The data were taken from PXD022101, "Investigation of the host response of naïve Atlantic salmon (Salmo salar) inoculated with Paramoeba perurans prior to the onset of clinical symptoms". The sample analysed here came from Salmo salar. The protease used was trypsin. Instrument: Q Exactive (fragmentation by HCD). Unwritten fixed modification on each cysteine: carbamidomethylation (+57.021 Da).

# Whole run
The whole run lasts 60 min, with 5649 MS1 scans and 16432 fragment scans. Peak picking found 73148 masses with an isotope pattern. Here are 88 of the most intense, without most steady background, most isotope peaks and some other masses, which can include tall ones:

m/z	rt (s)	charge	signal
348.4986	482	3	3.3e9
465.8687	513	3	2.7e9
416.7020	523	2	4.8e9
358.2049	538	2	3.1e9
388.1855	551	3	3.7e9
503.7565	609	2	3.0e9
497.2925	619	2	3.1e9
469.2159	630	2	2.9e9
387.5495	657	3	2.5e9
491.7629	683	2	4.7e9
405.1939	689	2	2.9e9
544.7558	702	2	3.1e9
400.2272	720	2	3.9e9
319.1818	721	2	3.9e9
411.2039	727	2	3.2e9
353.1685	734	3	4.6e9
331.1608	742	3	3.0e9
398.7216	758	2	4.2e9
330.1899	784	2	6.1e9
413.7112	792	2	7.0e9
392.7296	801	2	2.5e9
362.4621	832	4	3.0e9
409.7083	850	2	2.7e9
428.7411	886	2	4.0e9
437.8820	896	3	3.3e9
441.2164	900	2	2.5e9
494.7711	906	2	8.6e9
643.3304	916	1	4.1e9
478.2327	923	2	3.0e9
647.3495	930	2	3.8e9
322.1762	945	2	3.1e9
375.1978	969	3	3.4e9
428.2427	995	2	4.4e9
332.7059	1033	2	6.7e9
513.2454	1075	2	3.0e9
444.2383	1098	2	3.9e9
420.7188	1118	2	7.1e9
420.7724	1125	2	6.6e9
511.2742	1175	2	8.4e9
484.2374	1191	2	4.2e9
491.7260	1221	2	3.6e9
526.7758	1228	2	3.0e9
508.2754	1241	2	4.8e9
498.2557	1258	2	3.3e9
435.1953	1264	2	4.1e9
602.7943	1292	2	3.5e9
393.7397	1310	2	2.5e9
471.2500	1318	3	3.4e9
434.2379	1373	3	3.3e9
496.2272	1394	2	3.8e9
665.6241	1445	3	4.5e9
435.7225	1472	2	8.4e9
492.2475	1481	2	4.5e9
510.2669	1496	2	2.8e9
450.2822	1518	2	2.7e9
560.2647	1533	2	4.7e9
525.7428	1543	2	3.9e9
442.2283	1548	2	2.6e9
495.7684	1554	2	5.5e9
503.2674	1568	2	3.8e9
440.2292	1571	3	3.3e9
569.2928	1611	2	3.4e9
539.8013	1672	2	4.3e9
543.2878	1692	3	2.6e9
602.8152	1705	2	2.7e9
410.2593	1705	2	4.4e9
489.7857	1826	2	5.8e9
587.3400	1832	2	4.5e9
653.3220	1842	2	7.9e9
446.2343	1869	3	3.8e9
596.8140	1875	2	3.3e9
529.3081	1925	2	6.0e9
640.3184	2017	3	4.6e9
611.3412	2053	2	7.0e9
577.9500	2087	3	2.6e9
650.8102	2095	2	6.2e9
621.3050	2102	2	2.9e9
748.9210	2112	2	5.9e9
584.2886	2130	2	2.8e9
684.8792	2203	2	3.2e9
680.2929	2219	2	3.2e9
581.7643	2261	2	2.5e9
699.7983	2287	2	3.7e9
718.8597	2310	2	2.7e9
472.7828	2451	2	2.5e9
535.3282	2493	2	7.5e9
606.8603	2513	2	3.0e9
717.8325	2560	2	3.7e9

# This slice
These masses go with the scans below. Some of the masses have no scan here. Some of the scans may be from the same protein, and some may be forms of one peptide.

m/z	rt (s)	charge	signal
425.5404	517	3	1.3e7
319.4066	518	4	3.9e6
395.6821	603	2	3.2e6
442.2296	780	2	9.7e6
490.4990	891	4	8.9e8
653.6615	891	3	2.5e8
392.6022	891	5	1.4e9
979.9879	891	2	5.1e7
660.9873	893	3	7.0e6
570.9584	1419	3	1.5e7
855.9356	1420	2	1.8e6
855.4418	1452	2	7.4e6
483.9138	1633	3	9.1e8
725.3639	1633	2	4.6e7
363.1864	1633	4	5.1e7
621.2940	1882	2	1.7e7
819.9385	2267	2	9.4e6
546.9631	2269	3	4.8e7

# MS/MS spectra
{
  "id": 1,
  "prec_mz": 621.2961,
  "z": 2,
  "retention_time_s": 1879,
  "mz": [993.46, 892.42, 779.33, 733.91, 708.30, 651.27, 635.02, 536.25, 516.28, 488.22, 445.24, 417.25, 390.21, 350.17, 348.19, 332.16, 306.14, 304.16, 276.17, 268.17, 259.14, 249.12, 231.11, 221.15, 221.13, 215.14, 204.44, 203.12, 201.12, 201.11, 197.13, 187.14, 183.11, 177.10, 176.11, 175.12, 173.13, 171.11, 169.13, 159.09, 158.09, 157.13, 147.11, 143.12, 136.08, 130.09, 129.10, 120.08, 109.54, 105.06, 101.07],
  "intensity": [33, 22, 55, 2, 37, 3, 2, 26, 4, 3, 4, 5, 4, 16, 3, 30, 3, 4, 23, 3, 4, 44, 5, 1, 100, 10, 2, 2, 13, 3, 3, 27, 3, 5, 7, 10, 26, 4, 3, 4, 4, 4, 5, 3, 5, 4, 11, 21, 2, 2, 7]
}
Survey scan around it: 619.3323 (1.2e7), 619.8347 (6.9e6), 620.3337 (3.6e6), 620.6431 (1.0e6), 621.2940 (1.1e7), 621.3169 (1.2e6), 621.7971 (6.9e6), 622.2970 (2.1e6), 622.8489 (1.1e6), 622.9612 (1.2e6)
Candidate: TFTLAGDMETR (confidence 99%)
Source protein: Alpha-2-macroglobulin (LOC106580921, A0A1S3NRT6)
Fragment assignments: [(221.13, "a(2)"), (779.33, "y(7)"), (249.12, "b(2)"), (708.30, "y(6)"), (993.46, "y(9)"), (332.16, "b(3)-H2O"), (187.14, "int. TL-CO"), (536.25, "y(4)"), (276.17, "y(2)"), (892.42, "y(8)"), (120.08, "imm(F)"), (350.17, "b(3)"), (215.14, "int. TL"), (175.12, "y(1)"), (231.11, "b(2)-H2O"), (445.24, "b(4)-H2O"), (259.14, "y(2)-NH3"), (158.09, "y(1)-NH3"), (516.28, "b(5)-H2O"), (197.13, "int. TL-H2O"), (651.27, "y(5)")]

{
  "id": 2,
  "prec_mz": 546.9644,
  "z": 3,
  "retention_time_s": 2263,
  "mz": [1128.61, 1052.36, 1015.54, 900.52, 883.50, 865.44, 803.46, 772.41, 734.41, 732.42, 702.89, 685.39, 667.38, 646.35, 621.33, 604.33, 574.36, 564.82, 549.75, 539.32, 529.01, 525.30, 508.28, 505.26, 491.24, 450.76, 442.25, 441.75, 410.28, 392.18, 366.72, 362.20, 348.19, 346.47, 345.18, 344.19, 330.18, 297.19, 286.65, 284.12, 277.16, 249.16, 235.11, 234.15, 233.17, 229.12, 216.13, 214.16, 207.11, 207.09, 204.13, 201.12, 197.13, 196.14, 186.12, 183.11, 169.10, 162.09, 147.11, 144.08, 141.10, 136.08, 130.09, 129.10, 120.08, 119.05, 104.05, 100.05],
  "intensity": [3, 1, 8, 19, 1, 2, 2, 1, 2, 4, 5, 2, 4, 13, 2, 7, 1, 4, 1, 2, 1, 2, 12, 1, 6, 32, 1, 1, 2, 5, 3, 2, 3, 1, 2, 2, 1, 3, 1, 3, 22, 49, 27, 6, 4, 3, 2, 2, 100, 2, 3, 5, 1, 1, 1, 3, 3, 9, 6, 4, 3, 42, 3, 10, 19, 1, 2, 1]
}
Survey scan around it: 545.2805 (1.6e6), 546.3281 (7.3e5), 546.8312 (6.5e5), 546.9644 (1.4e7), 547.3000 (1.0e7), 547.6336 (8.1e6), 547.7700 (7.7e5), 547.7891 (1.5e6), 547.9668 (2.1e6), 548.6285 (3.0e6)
Candidate: SFIYIDPAKIEQSK (confidence 99%)
Source protein: Alpha-2-macroglobulin (LOC106580921, A0A1S3NRT6)
Fragment assignments: [(207.11, "a(2)"), (249.16, "int. IY-CO"), (136.08, "imm(Y)"), (450.76, "y(8) 2+"), (235.11, "b(2)"), (277.16, "int. IY"), (900.52, "y(8)"), (120.08, "imm(F)"), (646.35, "y(11) 2+"), (508.28, "y(9) 2+"), (129.10, "y(1)-H2O"), (1015.54, "y(9)"), (604.33, "y(5)"), (234.15, "y(2)"), (147.11, "y(1)"), (491.24, "y(4)"), (392.18, "int. YID"), (201.12, "int. ID-CO"), (702.89, "y(12) 2+"), (732.42, "y(6)"), (564.82, "y(10) 2+"), (667.38, "int. PAKIEQ"), (169.10, "int. PA"), (366.72, "y(6) 2+"), (348.19, "b(3)"), (284.12, "int. DPA"), (130.09, "y(1)-NH3"), (229.12, "int. ID"), (297.19, "int. PAK"), (141.10, "int. PA-CO"), (345.18, "y(3)-NH3"), (410.28, "int. PAKI"), (362.20, "y(3)"), (803.46, "y(7)"), (344.19, "y(3)-H2O"), (216.13, "y(2)-H2O"), (539.32, "int. PAKIE"), (883.50, "y(8)-NH3"), (442.25, "y(8)-NH3 2+"), (441.75, "y(8)-H2O 2+"), (330.18, "b(3)-H2O")]

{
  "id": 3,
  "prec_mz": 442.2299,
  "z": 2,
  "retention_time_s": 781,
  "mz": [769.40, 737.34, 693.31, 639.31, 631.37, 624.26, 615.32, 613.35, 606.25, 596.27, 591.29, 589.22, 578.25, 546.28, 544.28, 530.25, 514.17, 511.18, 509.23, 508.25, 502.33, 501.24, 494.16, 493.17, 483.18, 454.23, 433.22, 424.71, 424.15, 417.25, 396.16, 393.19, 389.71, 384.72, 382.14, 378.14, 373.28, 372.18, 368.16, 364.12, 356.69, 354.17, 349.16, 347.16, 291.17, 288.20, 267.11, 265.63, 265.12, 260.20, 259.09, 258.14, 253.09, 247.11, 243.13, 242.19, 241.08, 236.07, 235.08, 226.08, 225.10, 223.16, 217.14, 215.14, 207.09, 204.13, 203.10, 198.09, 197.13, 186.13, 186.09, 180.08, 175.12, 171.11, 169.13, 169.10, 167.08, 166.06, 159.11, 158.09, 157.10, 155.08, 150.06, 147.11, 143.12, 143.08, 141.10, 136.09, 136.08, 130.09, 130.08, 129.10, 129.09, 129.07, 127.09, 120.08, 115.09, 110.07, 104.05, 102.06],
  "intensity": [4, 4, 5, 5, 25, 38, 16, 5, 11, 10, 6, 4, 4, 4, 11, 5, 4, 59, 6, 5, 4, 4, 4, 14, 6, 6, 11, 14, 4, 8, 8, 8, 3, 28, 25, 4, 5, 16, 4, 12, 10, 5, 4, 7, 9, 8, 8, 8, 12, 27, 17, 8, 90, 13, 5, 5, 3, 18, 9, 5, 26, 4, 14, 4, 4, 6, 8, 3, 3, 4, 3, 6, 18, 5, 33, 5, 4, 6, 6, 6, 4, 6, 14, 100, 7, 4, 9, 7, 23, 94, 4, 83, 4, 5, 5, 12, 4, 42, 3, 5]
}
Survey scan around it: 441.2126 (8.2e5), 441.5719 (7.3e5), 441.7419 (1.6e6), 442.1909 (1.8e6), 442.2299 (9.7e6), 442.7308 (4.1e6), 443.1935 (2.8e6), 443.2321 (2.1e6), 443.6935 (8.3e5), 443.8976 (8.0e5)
Candidate: DHQ[Deamidated]EILK (confidence 99%)
Source protein: Fetuin B (fetub, A0A1S3KK24)
Fragment assignments: [(147.11, "y(1)"), (130.09, "y(1)-NH3"), (253.09, "b(2)"), (129.10, "y(1)-H2O"), (511.18, "b(4)"), (110.07, "imm(H)"), (624.26, "b(5)"), (384.72, "y(6) 2+"), (260.20, "y(2)"), (225.10, "a(2)"), (382.14, "b(3)"), (631.37, "y(5)"), (259.09, "int. Q[Deamidated]E"), (372.18, "int. Q[Deamidated]EI"), (493.17, "b(4)-H2O"), (364.12, "b(3)-H2O"), (433.22, "prec-H2O 2+"), (606.25, "b(5)-H2O"), (596.27, "a(5)"), (235.08, "b(2)-H2O"), (267.11, "int. HQ[Deamidated]"), (483.18, "a(4)"), (509.23, "int. HQ[Deamidated]EI"), (373.28, "y(3)"), (354.17, "int. Q[Deamidated]EI-H2O"), (243.13, "int. EI"), (242.19, "y(2)-H2O"), (102.06, "imm(E)"), (613.35, "y(5)-H2O"), (215.14, "int. EI-CO"), (737.34, "b(6)"), (241.08, "int. Q[Deamidated]E-H2O")]

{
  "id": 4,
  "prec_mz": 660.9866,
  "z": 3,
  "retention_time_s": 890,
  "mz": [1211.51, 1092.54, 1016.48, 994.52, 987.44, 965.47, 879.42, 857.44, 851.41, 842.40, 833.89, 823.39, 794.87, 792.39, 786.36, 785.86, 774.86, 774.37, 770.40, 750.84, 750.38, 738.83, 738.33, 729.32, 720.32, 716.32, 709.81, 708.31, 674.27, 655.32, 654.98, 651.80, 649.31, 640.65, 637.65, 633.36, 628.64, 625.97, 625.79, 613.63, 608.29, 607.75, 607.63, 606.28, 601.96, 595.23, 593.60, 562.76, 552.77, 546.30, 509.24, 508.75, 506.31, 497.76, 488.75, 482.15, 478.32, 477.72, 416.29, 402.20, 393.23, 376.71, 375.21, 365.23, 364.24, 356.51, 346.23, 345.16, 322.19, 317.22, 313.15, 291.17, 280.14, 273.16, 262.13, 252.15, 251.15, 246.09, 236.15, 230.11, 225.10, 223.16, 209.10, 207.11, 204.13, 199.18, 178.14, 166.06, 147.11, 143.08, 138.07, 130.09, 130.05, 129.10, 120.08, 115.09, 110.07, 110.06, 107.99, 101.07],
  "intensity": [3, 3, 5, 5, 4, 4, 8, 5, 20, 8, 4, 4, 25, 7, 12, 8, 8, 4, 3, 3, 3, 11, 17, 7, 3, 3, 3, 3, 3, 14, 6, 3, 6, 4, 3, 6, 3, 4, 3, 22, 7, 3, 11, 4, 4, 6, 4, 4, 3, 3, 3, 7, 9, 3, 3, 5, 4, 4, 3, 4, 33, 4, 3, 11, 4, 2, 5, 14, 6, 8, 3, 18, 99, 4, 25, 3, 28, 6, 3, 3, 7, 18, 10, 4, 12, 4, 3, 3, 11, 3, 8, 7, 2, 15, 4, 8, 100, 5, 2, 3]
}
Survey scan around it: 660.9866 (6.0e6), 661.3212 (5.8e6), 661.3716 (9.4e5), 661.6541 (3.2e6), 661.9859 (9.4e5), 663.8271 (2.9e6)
Candidate: AAHLLGGETDHSHTLQSGK, carrying a sodium ion in place of a proton (+21.982 Da) at an undetermined site (confidence 90%)
Source protein: Fetuin B (fetub, A0A1S3KK24)
Fragment assignments: [(110.07, "imm(H)"), (280.14, "b(3)"), (393.23, "b(4)"), (251.15, "int. HL"), (794.87, "y(15) 2+"), (262.13, "b(3)-H2O"), (613.63, "y(17) 3+"), (851.41, "y(16) 2+"), (291.17, "y(3)"), (223.16, "int. HL-CO"), (738.33, "y(14) 2+"), (129.10, "y(1)-H2O"), (655.32, "prec-NH3 3+"), (204.13, "y(2)"), (786.36, "y(15)-NH3 2+"), (147.11, "y(1)"), (365.23, "a(4)"), (209.10, "int. AH"), (506.31, "b(5)"), (842.40, "y(16)-H2O 2+"), (115.09, "a(2)"), (785.86, "y(15)-H2O 2+"), (729.32, "y(14)-H2O 2+"), (130.09, "y(1)-NH3"), (225.10, "int. HS"), (654.98, "prec-H2O 3+"), (633.36, "y(6)"), (322.19, "int. AHL"), (857.44, "y(8)"), (994.52, "y(9)"), (987.44, "b(10)"), (562.76, "b(11) 2+"), (376.71, "y(7)-H2O 2+"), (606.28, "b(12) 2+"), (273.16, "y(3)-H2O"), (364.24, "int. HLL"), (402.20, "y(4)-NH3"), (478.32, "a(5)"), (488.75, "y(9)-H2O 2+"), (101.07, "imm(Q)"), (716.32, "b(14)-H2O 2+"), (143.08, "b(2)"), (252.15, "a(3)"), (497.76, "y(9) 2+"), (709.81, "y(13) 2+"), (375.21, "b(4)-H2O")]

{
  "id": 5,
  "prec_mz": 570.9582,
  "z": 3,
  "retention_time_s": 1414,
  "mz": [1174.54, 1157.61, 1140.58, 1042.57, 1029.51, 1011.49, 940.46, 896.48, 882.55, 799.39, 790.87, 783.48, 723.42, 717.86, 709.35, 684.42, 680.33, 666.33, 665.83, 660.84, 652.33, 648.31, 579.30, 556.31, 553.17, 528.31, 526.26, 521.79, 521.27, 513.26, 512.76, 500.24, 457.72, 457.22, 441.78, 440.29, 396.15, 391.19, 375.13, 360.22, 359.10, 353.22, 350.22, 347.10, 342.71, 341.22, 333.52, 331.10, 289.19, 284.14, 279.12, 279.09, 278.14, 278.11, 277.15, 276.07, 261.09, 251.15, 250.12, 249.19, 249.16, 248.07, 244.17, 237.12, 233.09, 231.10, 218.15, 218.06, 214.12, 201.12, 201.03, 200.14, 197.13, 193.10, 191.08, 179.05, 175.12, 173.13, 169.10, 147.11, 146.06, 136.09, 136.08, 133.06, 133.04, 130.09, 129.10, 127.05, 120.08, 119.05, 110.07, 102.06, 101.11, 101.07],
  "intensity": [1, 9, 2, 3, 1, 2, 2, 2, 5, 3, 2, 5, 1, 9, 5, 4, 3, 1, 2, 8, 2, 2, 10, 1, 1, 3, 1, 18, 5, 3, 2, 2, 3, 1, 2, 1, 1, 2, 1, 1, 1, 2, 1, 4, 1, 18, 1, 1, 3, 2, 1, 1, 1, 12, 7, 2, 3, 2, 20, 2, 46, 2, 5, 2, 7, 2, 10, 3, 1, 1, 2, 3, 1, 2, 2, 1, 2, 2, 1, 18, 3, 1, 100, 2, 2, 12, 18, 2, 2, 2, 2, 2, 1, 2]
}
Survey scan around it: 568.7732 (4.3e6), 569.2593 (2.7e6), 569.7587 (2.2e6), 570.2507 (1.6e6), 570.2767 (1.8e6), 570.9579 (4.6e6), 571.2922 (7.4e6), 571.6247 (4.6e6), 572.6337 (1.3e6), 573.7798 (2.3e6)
Candidate: LYNYN[Deamidated]CVVRPAAAAK (confidence 99%)
Source protein: Fetuin B (fetub, A0A1S3KK24)
Fragment assignments: [(136.08, "imm(Y)"), (249.16, "a(2)"), (250.12, "int. YN-CO"), (521.79, "y(10) 2+"), (147.11, "y(1)"), (129.10, "y(1)-H2O"), (130.09, "y(1)-NH3"), (278.11, "int. YN"), (579.30, "y(11) 2+"), (218.15, "y(2)"), (717.86, "y(13) 2+"), (1157.61, "y(11)"), (660.84, "y(12) 2+"), (277.15, "b(2)"), (709.35, "y(13)-NH3 2+"), (783.48, "y(8)"), (882.55, "y(9)"), (684.42, "y(7)"), (289.19, "y(3)"), (1042.57, "y(10)"), (528.31, "y(6)"), (799.39, "y(14) 2+"), (200.14, "y(2)-H2O"), (133.04, "imm(C(cam))"), (1140.58, "y(11)-NH3"), (391.19, "b(3)"), (790.87, "y(14)-NH3 2+"), (652.33, "y(12)-NH3 2+"), (441.78, "y(9) 2+"), (201.12, "y(2)-NH3"), (101.11, "imm(K)"), (360.22, "y(4)"), (169.10, "int. PA"), (342.71, "y(7) 2+"), (375.13, "int. N[Deamidated]CV"), (214.12, "int. AAA"), (553.17, "int. NYN[Deamidated]C"), (279.09, "int. YN[Deamidated]")]

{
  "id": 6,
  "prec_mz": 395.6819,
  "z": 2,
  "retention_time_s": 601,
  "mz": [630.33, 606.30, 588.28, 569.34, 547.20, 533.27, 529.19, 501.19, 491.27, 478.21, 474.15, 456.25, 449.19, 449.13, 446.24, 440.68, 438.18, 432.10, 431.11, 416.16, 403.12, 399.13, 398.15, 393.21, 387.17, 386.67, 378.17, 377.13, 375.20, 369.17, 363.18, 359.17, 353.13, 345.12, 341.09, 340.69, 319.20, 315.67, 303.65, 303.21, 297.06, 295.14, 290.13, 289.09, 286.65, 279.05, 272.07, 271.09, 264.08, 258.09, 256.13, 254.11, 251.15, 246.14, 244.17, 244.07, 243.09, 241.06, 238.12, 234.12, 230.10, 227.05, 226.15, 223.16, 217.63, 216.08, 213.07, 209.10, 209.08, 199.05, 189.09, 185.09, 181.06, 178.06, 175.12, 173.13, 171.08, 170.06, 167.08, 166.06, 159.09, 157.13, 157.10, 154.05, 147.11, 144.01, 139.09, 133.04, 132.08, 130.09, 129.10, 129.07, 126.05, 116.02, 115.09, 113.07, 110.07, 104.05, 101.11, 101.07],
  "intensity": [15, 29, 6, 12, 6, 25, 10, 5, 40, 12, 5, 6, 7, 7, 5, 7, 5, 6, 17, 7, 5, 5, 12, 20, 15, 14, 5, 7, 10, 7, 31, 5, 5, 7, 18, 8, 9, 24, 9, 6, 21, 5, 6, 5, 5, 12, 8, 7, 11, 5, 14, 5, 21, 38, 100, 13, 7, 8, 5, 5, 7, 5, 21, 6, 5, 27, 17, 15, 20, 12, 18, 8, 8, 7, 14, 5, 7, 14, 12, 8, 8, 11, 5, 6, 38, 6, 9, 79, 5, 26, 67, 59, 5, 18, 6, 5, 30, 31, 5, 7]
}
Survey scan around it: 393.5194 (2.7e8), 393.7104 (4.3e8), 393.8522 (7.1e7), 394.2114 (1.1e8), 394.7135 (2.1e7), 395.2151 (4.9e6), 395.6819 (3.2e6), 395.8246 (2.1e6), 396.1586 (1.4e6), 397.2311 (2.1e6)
Candidate: CPSAMPK (confidence 99%)
Source protein: Fetuin B (fetub, A0A1S3KK24)
Fragment assignments: [(244.17, "y(2)"), (133.04, "a(1)"), (129.10, "y(1)-H2O"), (147.11, "y(1)"), (104.05, "imm(M)"), (130.09, "y(1)-NH3"), (533.27, "y(5)"), (315.67, "y(6) 2+"), (226.15, "y(2)-H2O"), (630.33, "y(6)"), (387.17, "prec-NH3 2+"), (386.67, "prec-H2O 2+"), (256.13, "int. PSA"), (398.15, "b(4)-H2O"), (375.20, "y(3)"), (529.19, "b(5)-H2O"), (230.10, "a(2)"), (416.16, "b(4)"), (345.12, "b(3)"), (547.20, "b(5)"), (258.09, "b(2)"), (101.11, "imm(K)"), (238.12, "int. PSA-H2O"), (446.24, "y(4)")]

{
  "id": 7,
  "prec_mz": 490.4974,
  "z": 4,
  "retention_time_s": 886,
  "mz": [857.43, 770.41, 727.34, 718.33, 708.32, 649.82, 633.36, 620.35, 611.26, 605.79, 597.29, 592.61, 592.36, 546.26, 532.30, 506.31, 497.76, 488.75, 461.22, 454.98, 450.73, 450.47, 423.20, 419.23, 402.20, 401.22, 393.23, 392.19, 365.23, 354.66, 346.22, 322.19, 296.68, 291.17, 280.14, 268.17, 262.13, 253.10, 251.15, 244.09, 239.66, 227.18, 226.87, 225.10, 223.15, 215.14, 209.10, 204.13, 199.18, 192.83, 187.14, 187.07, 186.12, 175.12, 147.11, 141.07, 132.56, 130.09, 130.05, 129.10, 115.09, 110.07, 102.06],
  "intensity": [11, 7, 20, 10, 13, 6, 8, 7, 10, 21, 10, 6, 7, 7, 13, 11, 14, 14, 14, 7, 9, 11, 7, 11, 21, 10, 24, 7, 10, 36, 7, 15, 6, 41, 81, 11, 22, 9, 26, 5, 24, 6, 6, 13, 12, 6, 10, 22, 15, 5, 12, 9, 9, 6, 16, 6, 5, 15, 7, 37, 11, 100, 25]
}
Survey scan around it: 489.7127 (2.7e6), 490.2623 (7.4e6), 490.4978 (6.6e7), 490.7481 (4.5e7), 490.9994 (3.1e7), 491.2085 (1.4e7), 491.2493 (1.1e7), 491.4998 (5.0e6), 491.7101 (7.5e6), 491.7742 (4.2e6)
Relative to scan 4, this peptide measures about 21.98 Da lighter. Recurring here: scan 4's b(3), b(4), b(5), y(1), y(2), y(3), y(6) and y(9) 2+. Moved by the same mass, divided by the ion's charge: that scan's y(14) 2+ to 727.34.
Candidate: AAHLLGGETDHSHTLQSGK (confidence 99%)
Source protein: Fetuin B (fetub, A0A1S3KK24)
Fragment assignments: [(110.07, "imm(H)"), (280.14, "b(3)"), (291.17, "y(3)"), (129.10, "y(1)-H2O"), (251.15, "int. HL"), (102.06, "imm(E)"), (393.23, "b(4)"), (204.13, "y(2)"), (262.13, "b(3)-H2O"), (402.20, "y(4)-NH3"), (605.79, "y(11) 2+"), (727.34, "y(14) 2+"), (147.11, "y(1)"), (130.09, "y(1)-NH3"), (322.19, "int. AHL"), (199.18, "int. LL-CO"), (488.75, "y(9)-H2O 2+"), (497.76, "y(9) 2+"), (225.10, "int. HS"), (532.30, "y(5)"), (223.15, "int. HL-CO"), (187.14, "int. TL-CO"), (506.31, "b(5)"), (115.09, "a(2)"), (419.23, "y(4)"), (718.33, "y(14)-H2O 2+"), (401.22, "y(4)-H2O"), (209.10, "int. AH"), (365.23, "a(4)"), (253.10, "int. DH"), (187.07, "int. GE"), (186.12, "y(2)-H2O"), (633.36, "y(6)"), (770.41, "y(7)"), (620.35, "b(7)"), (454.98, "y(17) 4+"), (227.18, "int. LL"), (215.14, "int. TL"), (244.09, "int. GGE")]

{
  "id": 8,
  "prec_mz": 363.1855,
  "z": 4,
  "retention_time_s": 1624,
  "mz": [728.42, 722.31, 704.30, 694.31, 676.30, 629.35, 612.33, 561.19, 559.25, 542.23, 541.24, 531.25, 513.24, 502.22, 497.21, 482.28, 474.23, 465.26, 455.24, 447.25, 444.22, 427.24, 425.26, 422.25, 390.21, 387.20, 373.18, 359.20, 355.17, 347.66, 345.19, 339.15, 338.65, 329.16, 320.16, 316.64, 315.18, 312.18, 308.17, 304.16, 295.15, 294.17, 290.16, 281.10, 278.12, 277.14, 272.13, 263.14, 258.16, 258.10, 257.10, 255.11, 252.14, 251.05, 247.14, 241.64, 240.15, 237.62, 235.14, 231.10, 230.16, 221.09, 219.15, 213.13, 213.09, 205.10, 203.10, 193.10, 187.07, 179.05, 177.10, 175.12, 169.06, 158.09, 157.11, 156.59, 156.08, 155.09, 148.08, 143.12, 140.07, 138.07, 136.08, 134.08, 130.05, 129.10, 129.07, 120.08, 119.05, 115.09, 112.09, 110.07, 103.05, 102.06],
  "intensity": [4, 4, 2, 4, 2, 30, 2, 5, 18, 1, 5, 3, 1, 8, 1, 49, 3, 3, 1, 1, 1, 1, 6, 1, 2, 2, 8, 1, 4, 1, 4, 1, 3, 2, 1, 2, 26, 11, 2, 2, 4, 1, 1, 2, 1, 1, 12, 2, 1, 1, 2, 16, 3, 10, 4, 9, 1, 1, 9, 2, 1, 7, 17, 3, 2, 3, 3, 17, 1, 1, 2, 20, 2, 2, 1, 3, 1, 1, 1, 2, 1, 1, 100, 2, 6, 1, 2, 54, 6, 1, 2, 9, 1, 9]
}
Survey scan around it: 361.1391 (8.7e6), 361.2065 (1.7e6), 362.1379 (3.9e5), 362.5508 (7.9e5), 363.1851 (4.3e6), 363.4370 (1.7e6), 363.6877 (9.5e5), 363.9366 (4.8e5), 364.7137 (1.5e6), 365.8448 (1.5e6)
Candidate: DRTEGYVFGLHR (confidence 99%)
Source protein: Fetuin B (fetub, A0A1S3KK24)
Fragment assignments: [(136.08, "imm(Y)"), (120.08, "imm(F)"), (482.28, "y(4)"), (629.35, "y(5)"), (315.18, "y(5) 2+"), (175.12, "y(1)"), (559.25, "b(5)"), (193.10, "int. GY-CO"), (219.15, "int. VF-CO"), (255.11, "b(2)-NH3"), (272.13, "b(2)"), (312.18, "y(2)"), (102.06, "imm(E)"), (110.07, "imm(H)"), (235.14, "int. YV-CO"), (241.64, "y(4) 2+"), (502.22, "b(4)"), (373.18, "b(3)"), (221.09, "int. GY"), (425.26, "y(3)"), (541.24, "b(5)-H2O"), (694.31, "a(6)"), (345.19, "a(3)"), (728.42, "y(6)"), (722.31, "b(6)"), (355.17, "b(3)-H2O"), (247.14, "int. VF"), (295.15, "y(2)-NH3"), (213.13, "y(3) 2+"), (474.23, "a(4)"), (203.10, "int. TE-CO"), (156.59, "y(2) 2+"), (205.10, "int. FG"), (531.25, "a(5)"), (465.26, "y(4)-NH3"), (308.17, "int. GLH"), (213.09, "int. TE-H2O"), (112.09, "imm(R-NH3)"), (177.10, "int. FG-CO"), (158.09, "y(1)-NH3"), (612.33, "y(5)-NH3"), (387.20, "int. RTE"), (263.14, "int. YV"), (231.10, "int. TE"), (304.16, "int. VFG"), (169.06, "int. EG-H2O"), (704.30, "b(6)-H2O"), (294.17, "y(2)-H2O"), (157.11, "y(1)-H2O"), (455.24, "int. FGLH"), (187.07, "int. EG"), (240.15, "int. RT-H2O"), (230.16, "int. RT-CO"), (444.22, "int. RTEG"), (513.24, "b(9) 2+"), (258.16, "int. RT"), (148.08, "y(2)-NH3 2+")]

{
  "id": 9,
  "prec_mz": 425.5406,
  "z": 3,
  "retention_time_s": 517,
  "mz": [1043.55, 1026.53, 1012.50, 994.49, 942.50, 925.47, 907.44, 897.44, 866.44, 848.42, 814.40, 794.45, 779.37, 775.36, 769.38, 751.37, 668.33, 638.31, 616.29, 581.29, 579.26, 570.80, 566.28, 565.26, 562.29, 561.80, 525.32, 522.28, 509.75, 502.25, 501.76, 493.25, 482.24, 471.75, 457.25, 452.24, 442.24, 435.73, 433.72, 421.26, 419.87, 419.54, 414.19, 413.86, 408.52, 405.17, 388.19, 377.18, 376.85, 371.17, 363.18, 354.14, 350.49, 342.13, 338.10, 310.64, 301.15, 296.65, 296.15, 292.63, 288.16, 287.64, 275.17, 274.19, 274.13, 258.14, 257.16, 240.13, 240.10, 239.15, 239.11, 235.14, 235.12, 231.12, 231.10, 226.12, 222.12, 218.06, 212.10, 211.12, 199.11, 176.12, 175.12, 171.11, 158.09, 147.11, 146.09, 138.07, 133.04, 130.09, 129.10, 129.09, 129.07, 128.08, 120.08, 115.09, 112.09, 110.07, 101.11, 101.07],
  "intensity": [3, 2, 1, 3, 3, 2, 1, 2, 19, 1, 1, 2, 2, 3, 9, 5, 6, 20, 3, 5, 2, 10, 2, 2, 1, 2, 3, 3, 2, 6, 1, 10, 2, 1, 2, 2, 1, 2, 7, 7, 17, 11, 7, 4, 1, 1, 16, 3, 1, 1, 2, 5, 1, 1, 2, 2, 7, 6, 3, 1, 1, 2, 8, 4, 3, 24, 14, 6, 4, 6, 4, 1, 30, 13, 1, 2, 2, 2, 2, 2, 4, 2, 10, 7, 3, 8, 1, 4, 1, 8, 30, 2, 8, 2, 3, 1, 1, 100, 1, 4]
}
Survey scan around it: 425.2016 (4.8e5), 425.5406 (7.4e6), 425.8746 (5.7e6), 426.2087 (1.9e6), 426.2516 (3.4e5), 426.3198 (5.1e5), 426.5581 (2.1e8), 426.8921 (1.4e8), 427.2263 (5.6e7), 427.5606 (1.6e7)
Candidate: QQDKHGCFVR (confidence 99%)
Source protein: Alpha-2-macroglobulin (LOC106580921, A0A1S3NRT6)
Fragment assignments: [(110.07, "imm(H)"), (638.31, "y(5)"), (419.87, "prec-NH3 3+"), (388.19, "y(6) 2+"), (257.16, "y(2)-NH3"), (419.54, "prec-H2O 3+"), (175.12, "y(1)"), (421.26, "y(3)"), (354.14, "b(3)-H2O"), (581.29, "y(4)"), (101.07, "a(1)"), (274.19, "y(2)"), (240.10, "b(2)-NH3"), (239.11, "b(2)-H2O"), (775.36, "y(6)"), (120.08, "imm(F)"), (158.09, "y(1)-NH3"), (310.64, "b(5)-NH3 2+"), (452.24, "y(7) 2+"), (509.75, "y(8) 2+"), (565.26, "y(9)-NH3 2+"), (482.24, "b(4)-H2O"), (218.06, "int. GC"), (112.09, "imm(R-NH3)"), (133.04, "imm(C(cam))"), (101.11, "imm(K)")]

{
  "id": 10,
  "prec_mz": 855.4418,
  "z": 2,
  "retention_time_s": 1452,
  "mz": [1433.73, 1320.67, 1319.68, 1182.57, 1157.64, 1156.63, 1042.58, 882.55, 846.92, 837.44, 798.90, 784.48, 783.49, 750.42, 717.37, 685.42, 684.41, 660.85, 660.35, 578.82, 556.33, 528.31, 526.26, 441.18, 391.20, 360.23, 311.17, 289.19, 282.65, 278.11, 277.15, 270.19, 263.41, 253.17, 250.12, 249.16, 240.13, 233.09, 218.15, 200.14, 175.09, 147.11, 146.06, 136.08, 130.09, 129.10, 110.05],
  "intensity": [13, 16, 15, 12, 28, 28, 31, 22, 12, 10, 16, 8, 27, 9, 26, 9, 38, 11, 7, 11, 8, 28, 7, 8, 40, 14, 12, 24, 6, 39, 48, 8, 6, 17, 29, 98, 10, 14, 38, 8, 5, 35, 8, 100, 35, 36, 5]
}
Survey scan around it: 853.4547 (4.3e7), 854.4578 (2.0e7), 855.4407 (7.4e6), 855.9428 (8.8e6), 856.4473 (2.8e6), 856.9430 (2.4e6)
Against scan 5, the neutral mass is about 0.98 Da lighter. Recurring here: that scan's y(2), y(3), y(4), y(6), y(7), y(8), y(9) and y(10). Moved by the same mass, divided by the ion's charge: scan 5's y(11) to 1156.63, y(11) 2+ to 578.82, y(12) 2+ to 660.35, y(13) 2+ to 717.37, y(14) 2+ to 798.90.
Candidate: LYNYNCVVRPAAAAK (confidence 99%)
Source protein: Fetuin B (fetub, A0A1S3KK24)
Fragment assignments: [(136.08, "imm(Y)"), (249.16, "a(2)"), (277.15, "b(2)"), (391.20, "b(3)"), (278.11, "int. YN"), (684.41, "y(7)"), (218.15, "y(2)"), (129.10, "y(1)-H2O"), (147.11, "y(1)"), (130.09, "y(1)-NH3"), (1042.58, "y(10)"), (250.12, "int. YN-CO"), (1157.64, "y(11) isotope"), (1156.63, "y(11)"), (528.31, "y(6)"), (783.49, "y(8)"), (717.37, "y(13) 2+"), (289.19, "y(3)"), (882.55, "y(9)"), (798.90, "y(14) 2+"), (1319.68, "y(12)"), (360.23, "y(4)"), (1433.73, "y(13)"), (846.92, "prec-NH3 2+"), (311.17, "int. PAAA"), (1182.57, "b(9)"), (578.82, "y(11) 2+"), (660.85, "y(12) 2+ isotope"), (240.13, "int. PAA"), (200.14, "y(2)-H2O"), (441.18, "int. YNY"), (660.35, "y(12) 2+")]

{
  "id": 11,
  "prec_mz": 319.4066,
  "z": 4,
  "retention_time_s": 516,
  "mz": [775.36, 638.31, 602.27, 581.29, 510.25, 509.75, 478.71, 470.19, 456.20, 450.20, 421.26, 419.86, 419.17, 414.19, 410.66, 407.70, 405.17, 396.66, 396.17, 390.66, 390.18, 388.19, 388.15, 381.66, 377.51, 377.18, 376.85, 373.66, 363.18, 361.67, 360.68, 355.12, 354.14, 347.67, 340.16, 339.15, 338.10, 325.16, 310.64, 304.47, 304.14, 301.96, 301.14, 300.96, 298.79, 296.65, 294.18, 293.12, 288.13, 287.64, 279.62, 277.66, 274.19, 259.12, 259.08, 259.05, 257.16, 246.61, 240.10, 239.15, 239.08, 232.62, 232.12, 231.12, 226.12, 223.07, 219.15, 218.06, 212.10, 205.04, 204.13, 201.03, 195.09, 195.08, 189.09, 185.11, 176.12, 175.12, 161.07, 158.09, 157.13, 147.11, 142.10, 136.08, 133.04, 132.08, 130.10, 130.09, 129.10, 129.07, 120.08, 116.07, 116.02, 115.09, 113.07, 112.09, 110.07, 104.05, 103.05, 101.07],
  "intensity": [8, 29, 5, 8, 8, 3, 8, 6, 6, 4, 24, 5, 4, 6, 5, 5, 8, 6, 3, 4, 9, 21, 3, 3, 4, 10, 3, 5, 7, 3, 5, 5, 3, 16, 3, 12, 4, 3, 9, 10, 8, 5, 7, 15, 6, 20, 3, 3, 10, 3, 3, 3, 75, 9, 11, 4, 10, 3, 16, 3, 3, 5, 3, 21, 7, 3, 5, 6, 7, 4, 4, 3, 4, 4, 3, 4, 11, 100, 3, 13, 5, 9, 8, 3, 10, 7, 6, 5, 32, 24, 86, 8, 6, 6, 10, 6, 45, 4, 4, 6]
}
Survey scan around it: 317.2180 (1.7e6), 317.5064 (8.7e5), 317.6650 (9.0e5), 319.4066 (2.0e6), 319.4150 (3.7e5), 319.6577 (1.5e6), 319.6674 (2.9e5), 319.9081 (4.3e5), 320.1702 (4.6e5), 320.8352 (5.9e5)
The same neutral mass as scan 9, at another charge and at about the same time. Recurring here: scan 9's y(1), y(2), y(3), y(4), y(5), y(6), y(6) 2+ and y(8) 2+.
Candidate: QQDKHGCFVR (confidence 99%)
Source protein: Alpha-2-macroglobulin (LOC106580921, A0A1S3NRT6)
Fragment assignments: [(175.12, "y(1)"), (120.08, "imm(F)"), (274.19, "y(2)"), (110.07, "imm(H)"), (638.31, "y(5)"), (421.26, "y(3)"), (388.19, "y(6) 2+"), (347.67, "b(6) 2+"), (240.10, "b(2)-NH3"), (158.09, "y(1)-NH3"), (339.15, "b(6)-NH3 2+"), (176.12, "y(1) isotope"), (133.04, "imm(C(cam))"), (257.16, "y(2)-NH3"), (310.64, "b(5)-NH3 2+"), (581.29, "y(4)"), (775.36, "y(6)"), (218.06, "int. GC"), (101.07, "a(1)"), (112.09, "imm(R-NH3)"), (355.12, "b(3)-NH3"), (195.09, "int. HG"), (419.17, "b(7)-NH3 2+"), (509.75, "y(8) 2+"), (354.14, "b(3)-H2O"), (340.16, "y(8) 3+")]

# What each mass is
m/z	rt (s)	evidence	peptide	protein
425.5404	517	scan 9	QQDKHGCFVR	Alpha-2-macroglobulin (A0A1S3NRT6)
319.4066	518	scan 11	QQDKHGCFVR	Alpha-2-macroglobulin (A0A1S3NRT6)
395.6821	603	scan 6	CPSAMPK	fetub
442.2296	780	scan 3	DHQ[Deamidated]EILK	fetub
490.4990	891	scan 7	AAHLLGGETDHSHTLQSGK	fetub
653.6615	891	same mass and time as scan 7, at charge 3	AAHLLGGETDHSHTLQSGK	fetub
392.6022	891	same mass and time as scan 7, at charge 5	AAHLLGGETDHSHTLQSGK	fetub
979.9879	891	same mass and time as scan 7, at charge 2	AAHLLGGETDHSHTLQSGK	fetub
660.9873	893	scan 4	AAHLLGGETDHSHTLQSGK + a sodium ion in place of a proton (+21.982 Da) (site open)	fetub
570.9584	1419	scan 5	LYNYN[Deamidated]CVVRPAAAAK	fetub
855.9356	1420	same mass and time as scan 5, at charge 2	LYNYN[Deamidated]CVVRPAAAAK	fetub
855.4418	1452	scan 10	LYNYNCVVRPAAAAK	fetub
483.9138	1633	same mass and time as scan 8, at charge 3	DRTEGYVFGLHR	fetub
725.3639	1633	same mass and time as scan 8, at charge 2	DRTEGYVFGLHR	fetub
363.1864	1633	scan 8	DRTEGYVFGLHR	fetub
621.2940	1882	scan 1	TFTLAGDMETR	Alpha-2-macroglobulin (A0A1S3NRT6)
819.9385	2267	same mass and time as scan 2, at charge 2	SFIYIDPAKIEQSK	Alpha-2-macroglobulin (A0A1S3NRT6)
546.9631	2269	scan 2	SFIYIDPAKIEQSK	Alpha-2-macroglobulin (A0A1S3NRT6)

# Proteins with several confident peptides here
- Scans 1, 2, 9 and 11: 3 peptides of Alpha-2-macroglobulin (LOC106580921, A0A1S3NRT6). These scans cover residues 1065-1078, 1084-1093 and 1158-1168 of its 1461 residues.
- Scans 3, 4, 5, 6, 7, 8 and 10: 5 peptides of Fetuin B (fetub, A0A1S3KK24). These scans cover residues 48-59, 126-140, 148-161 and 265-283 of its 515 residues.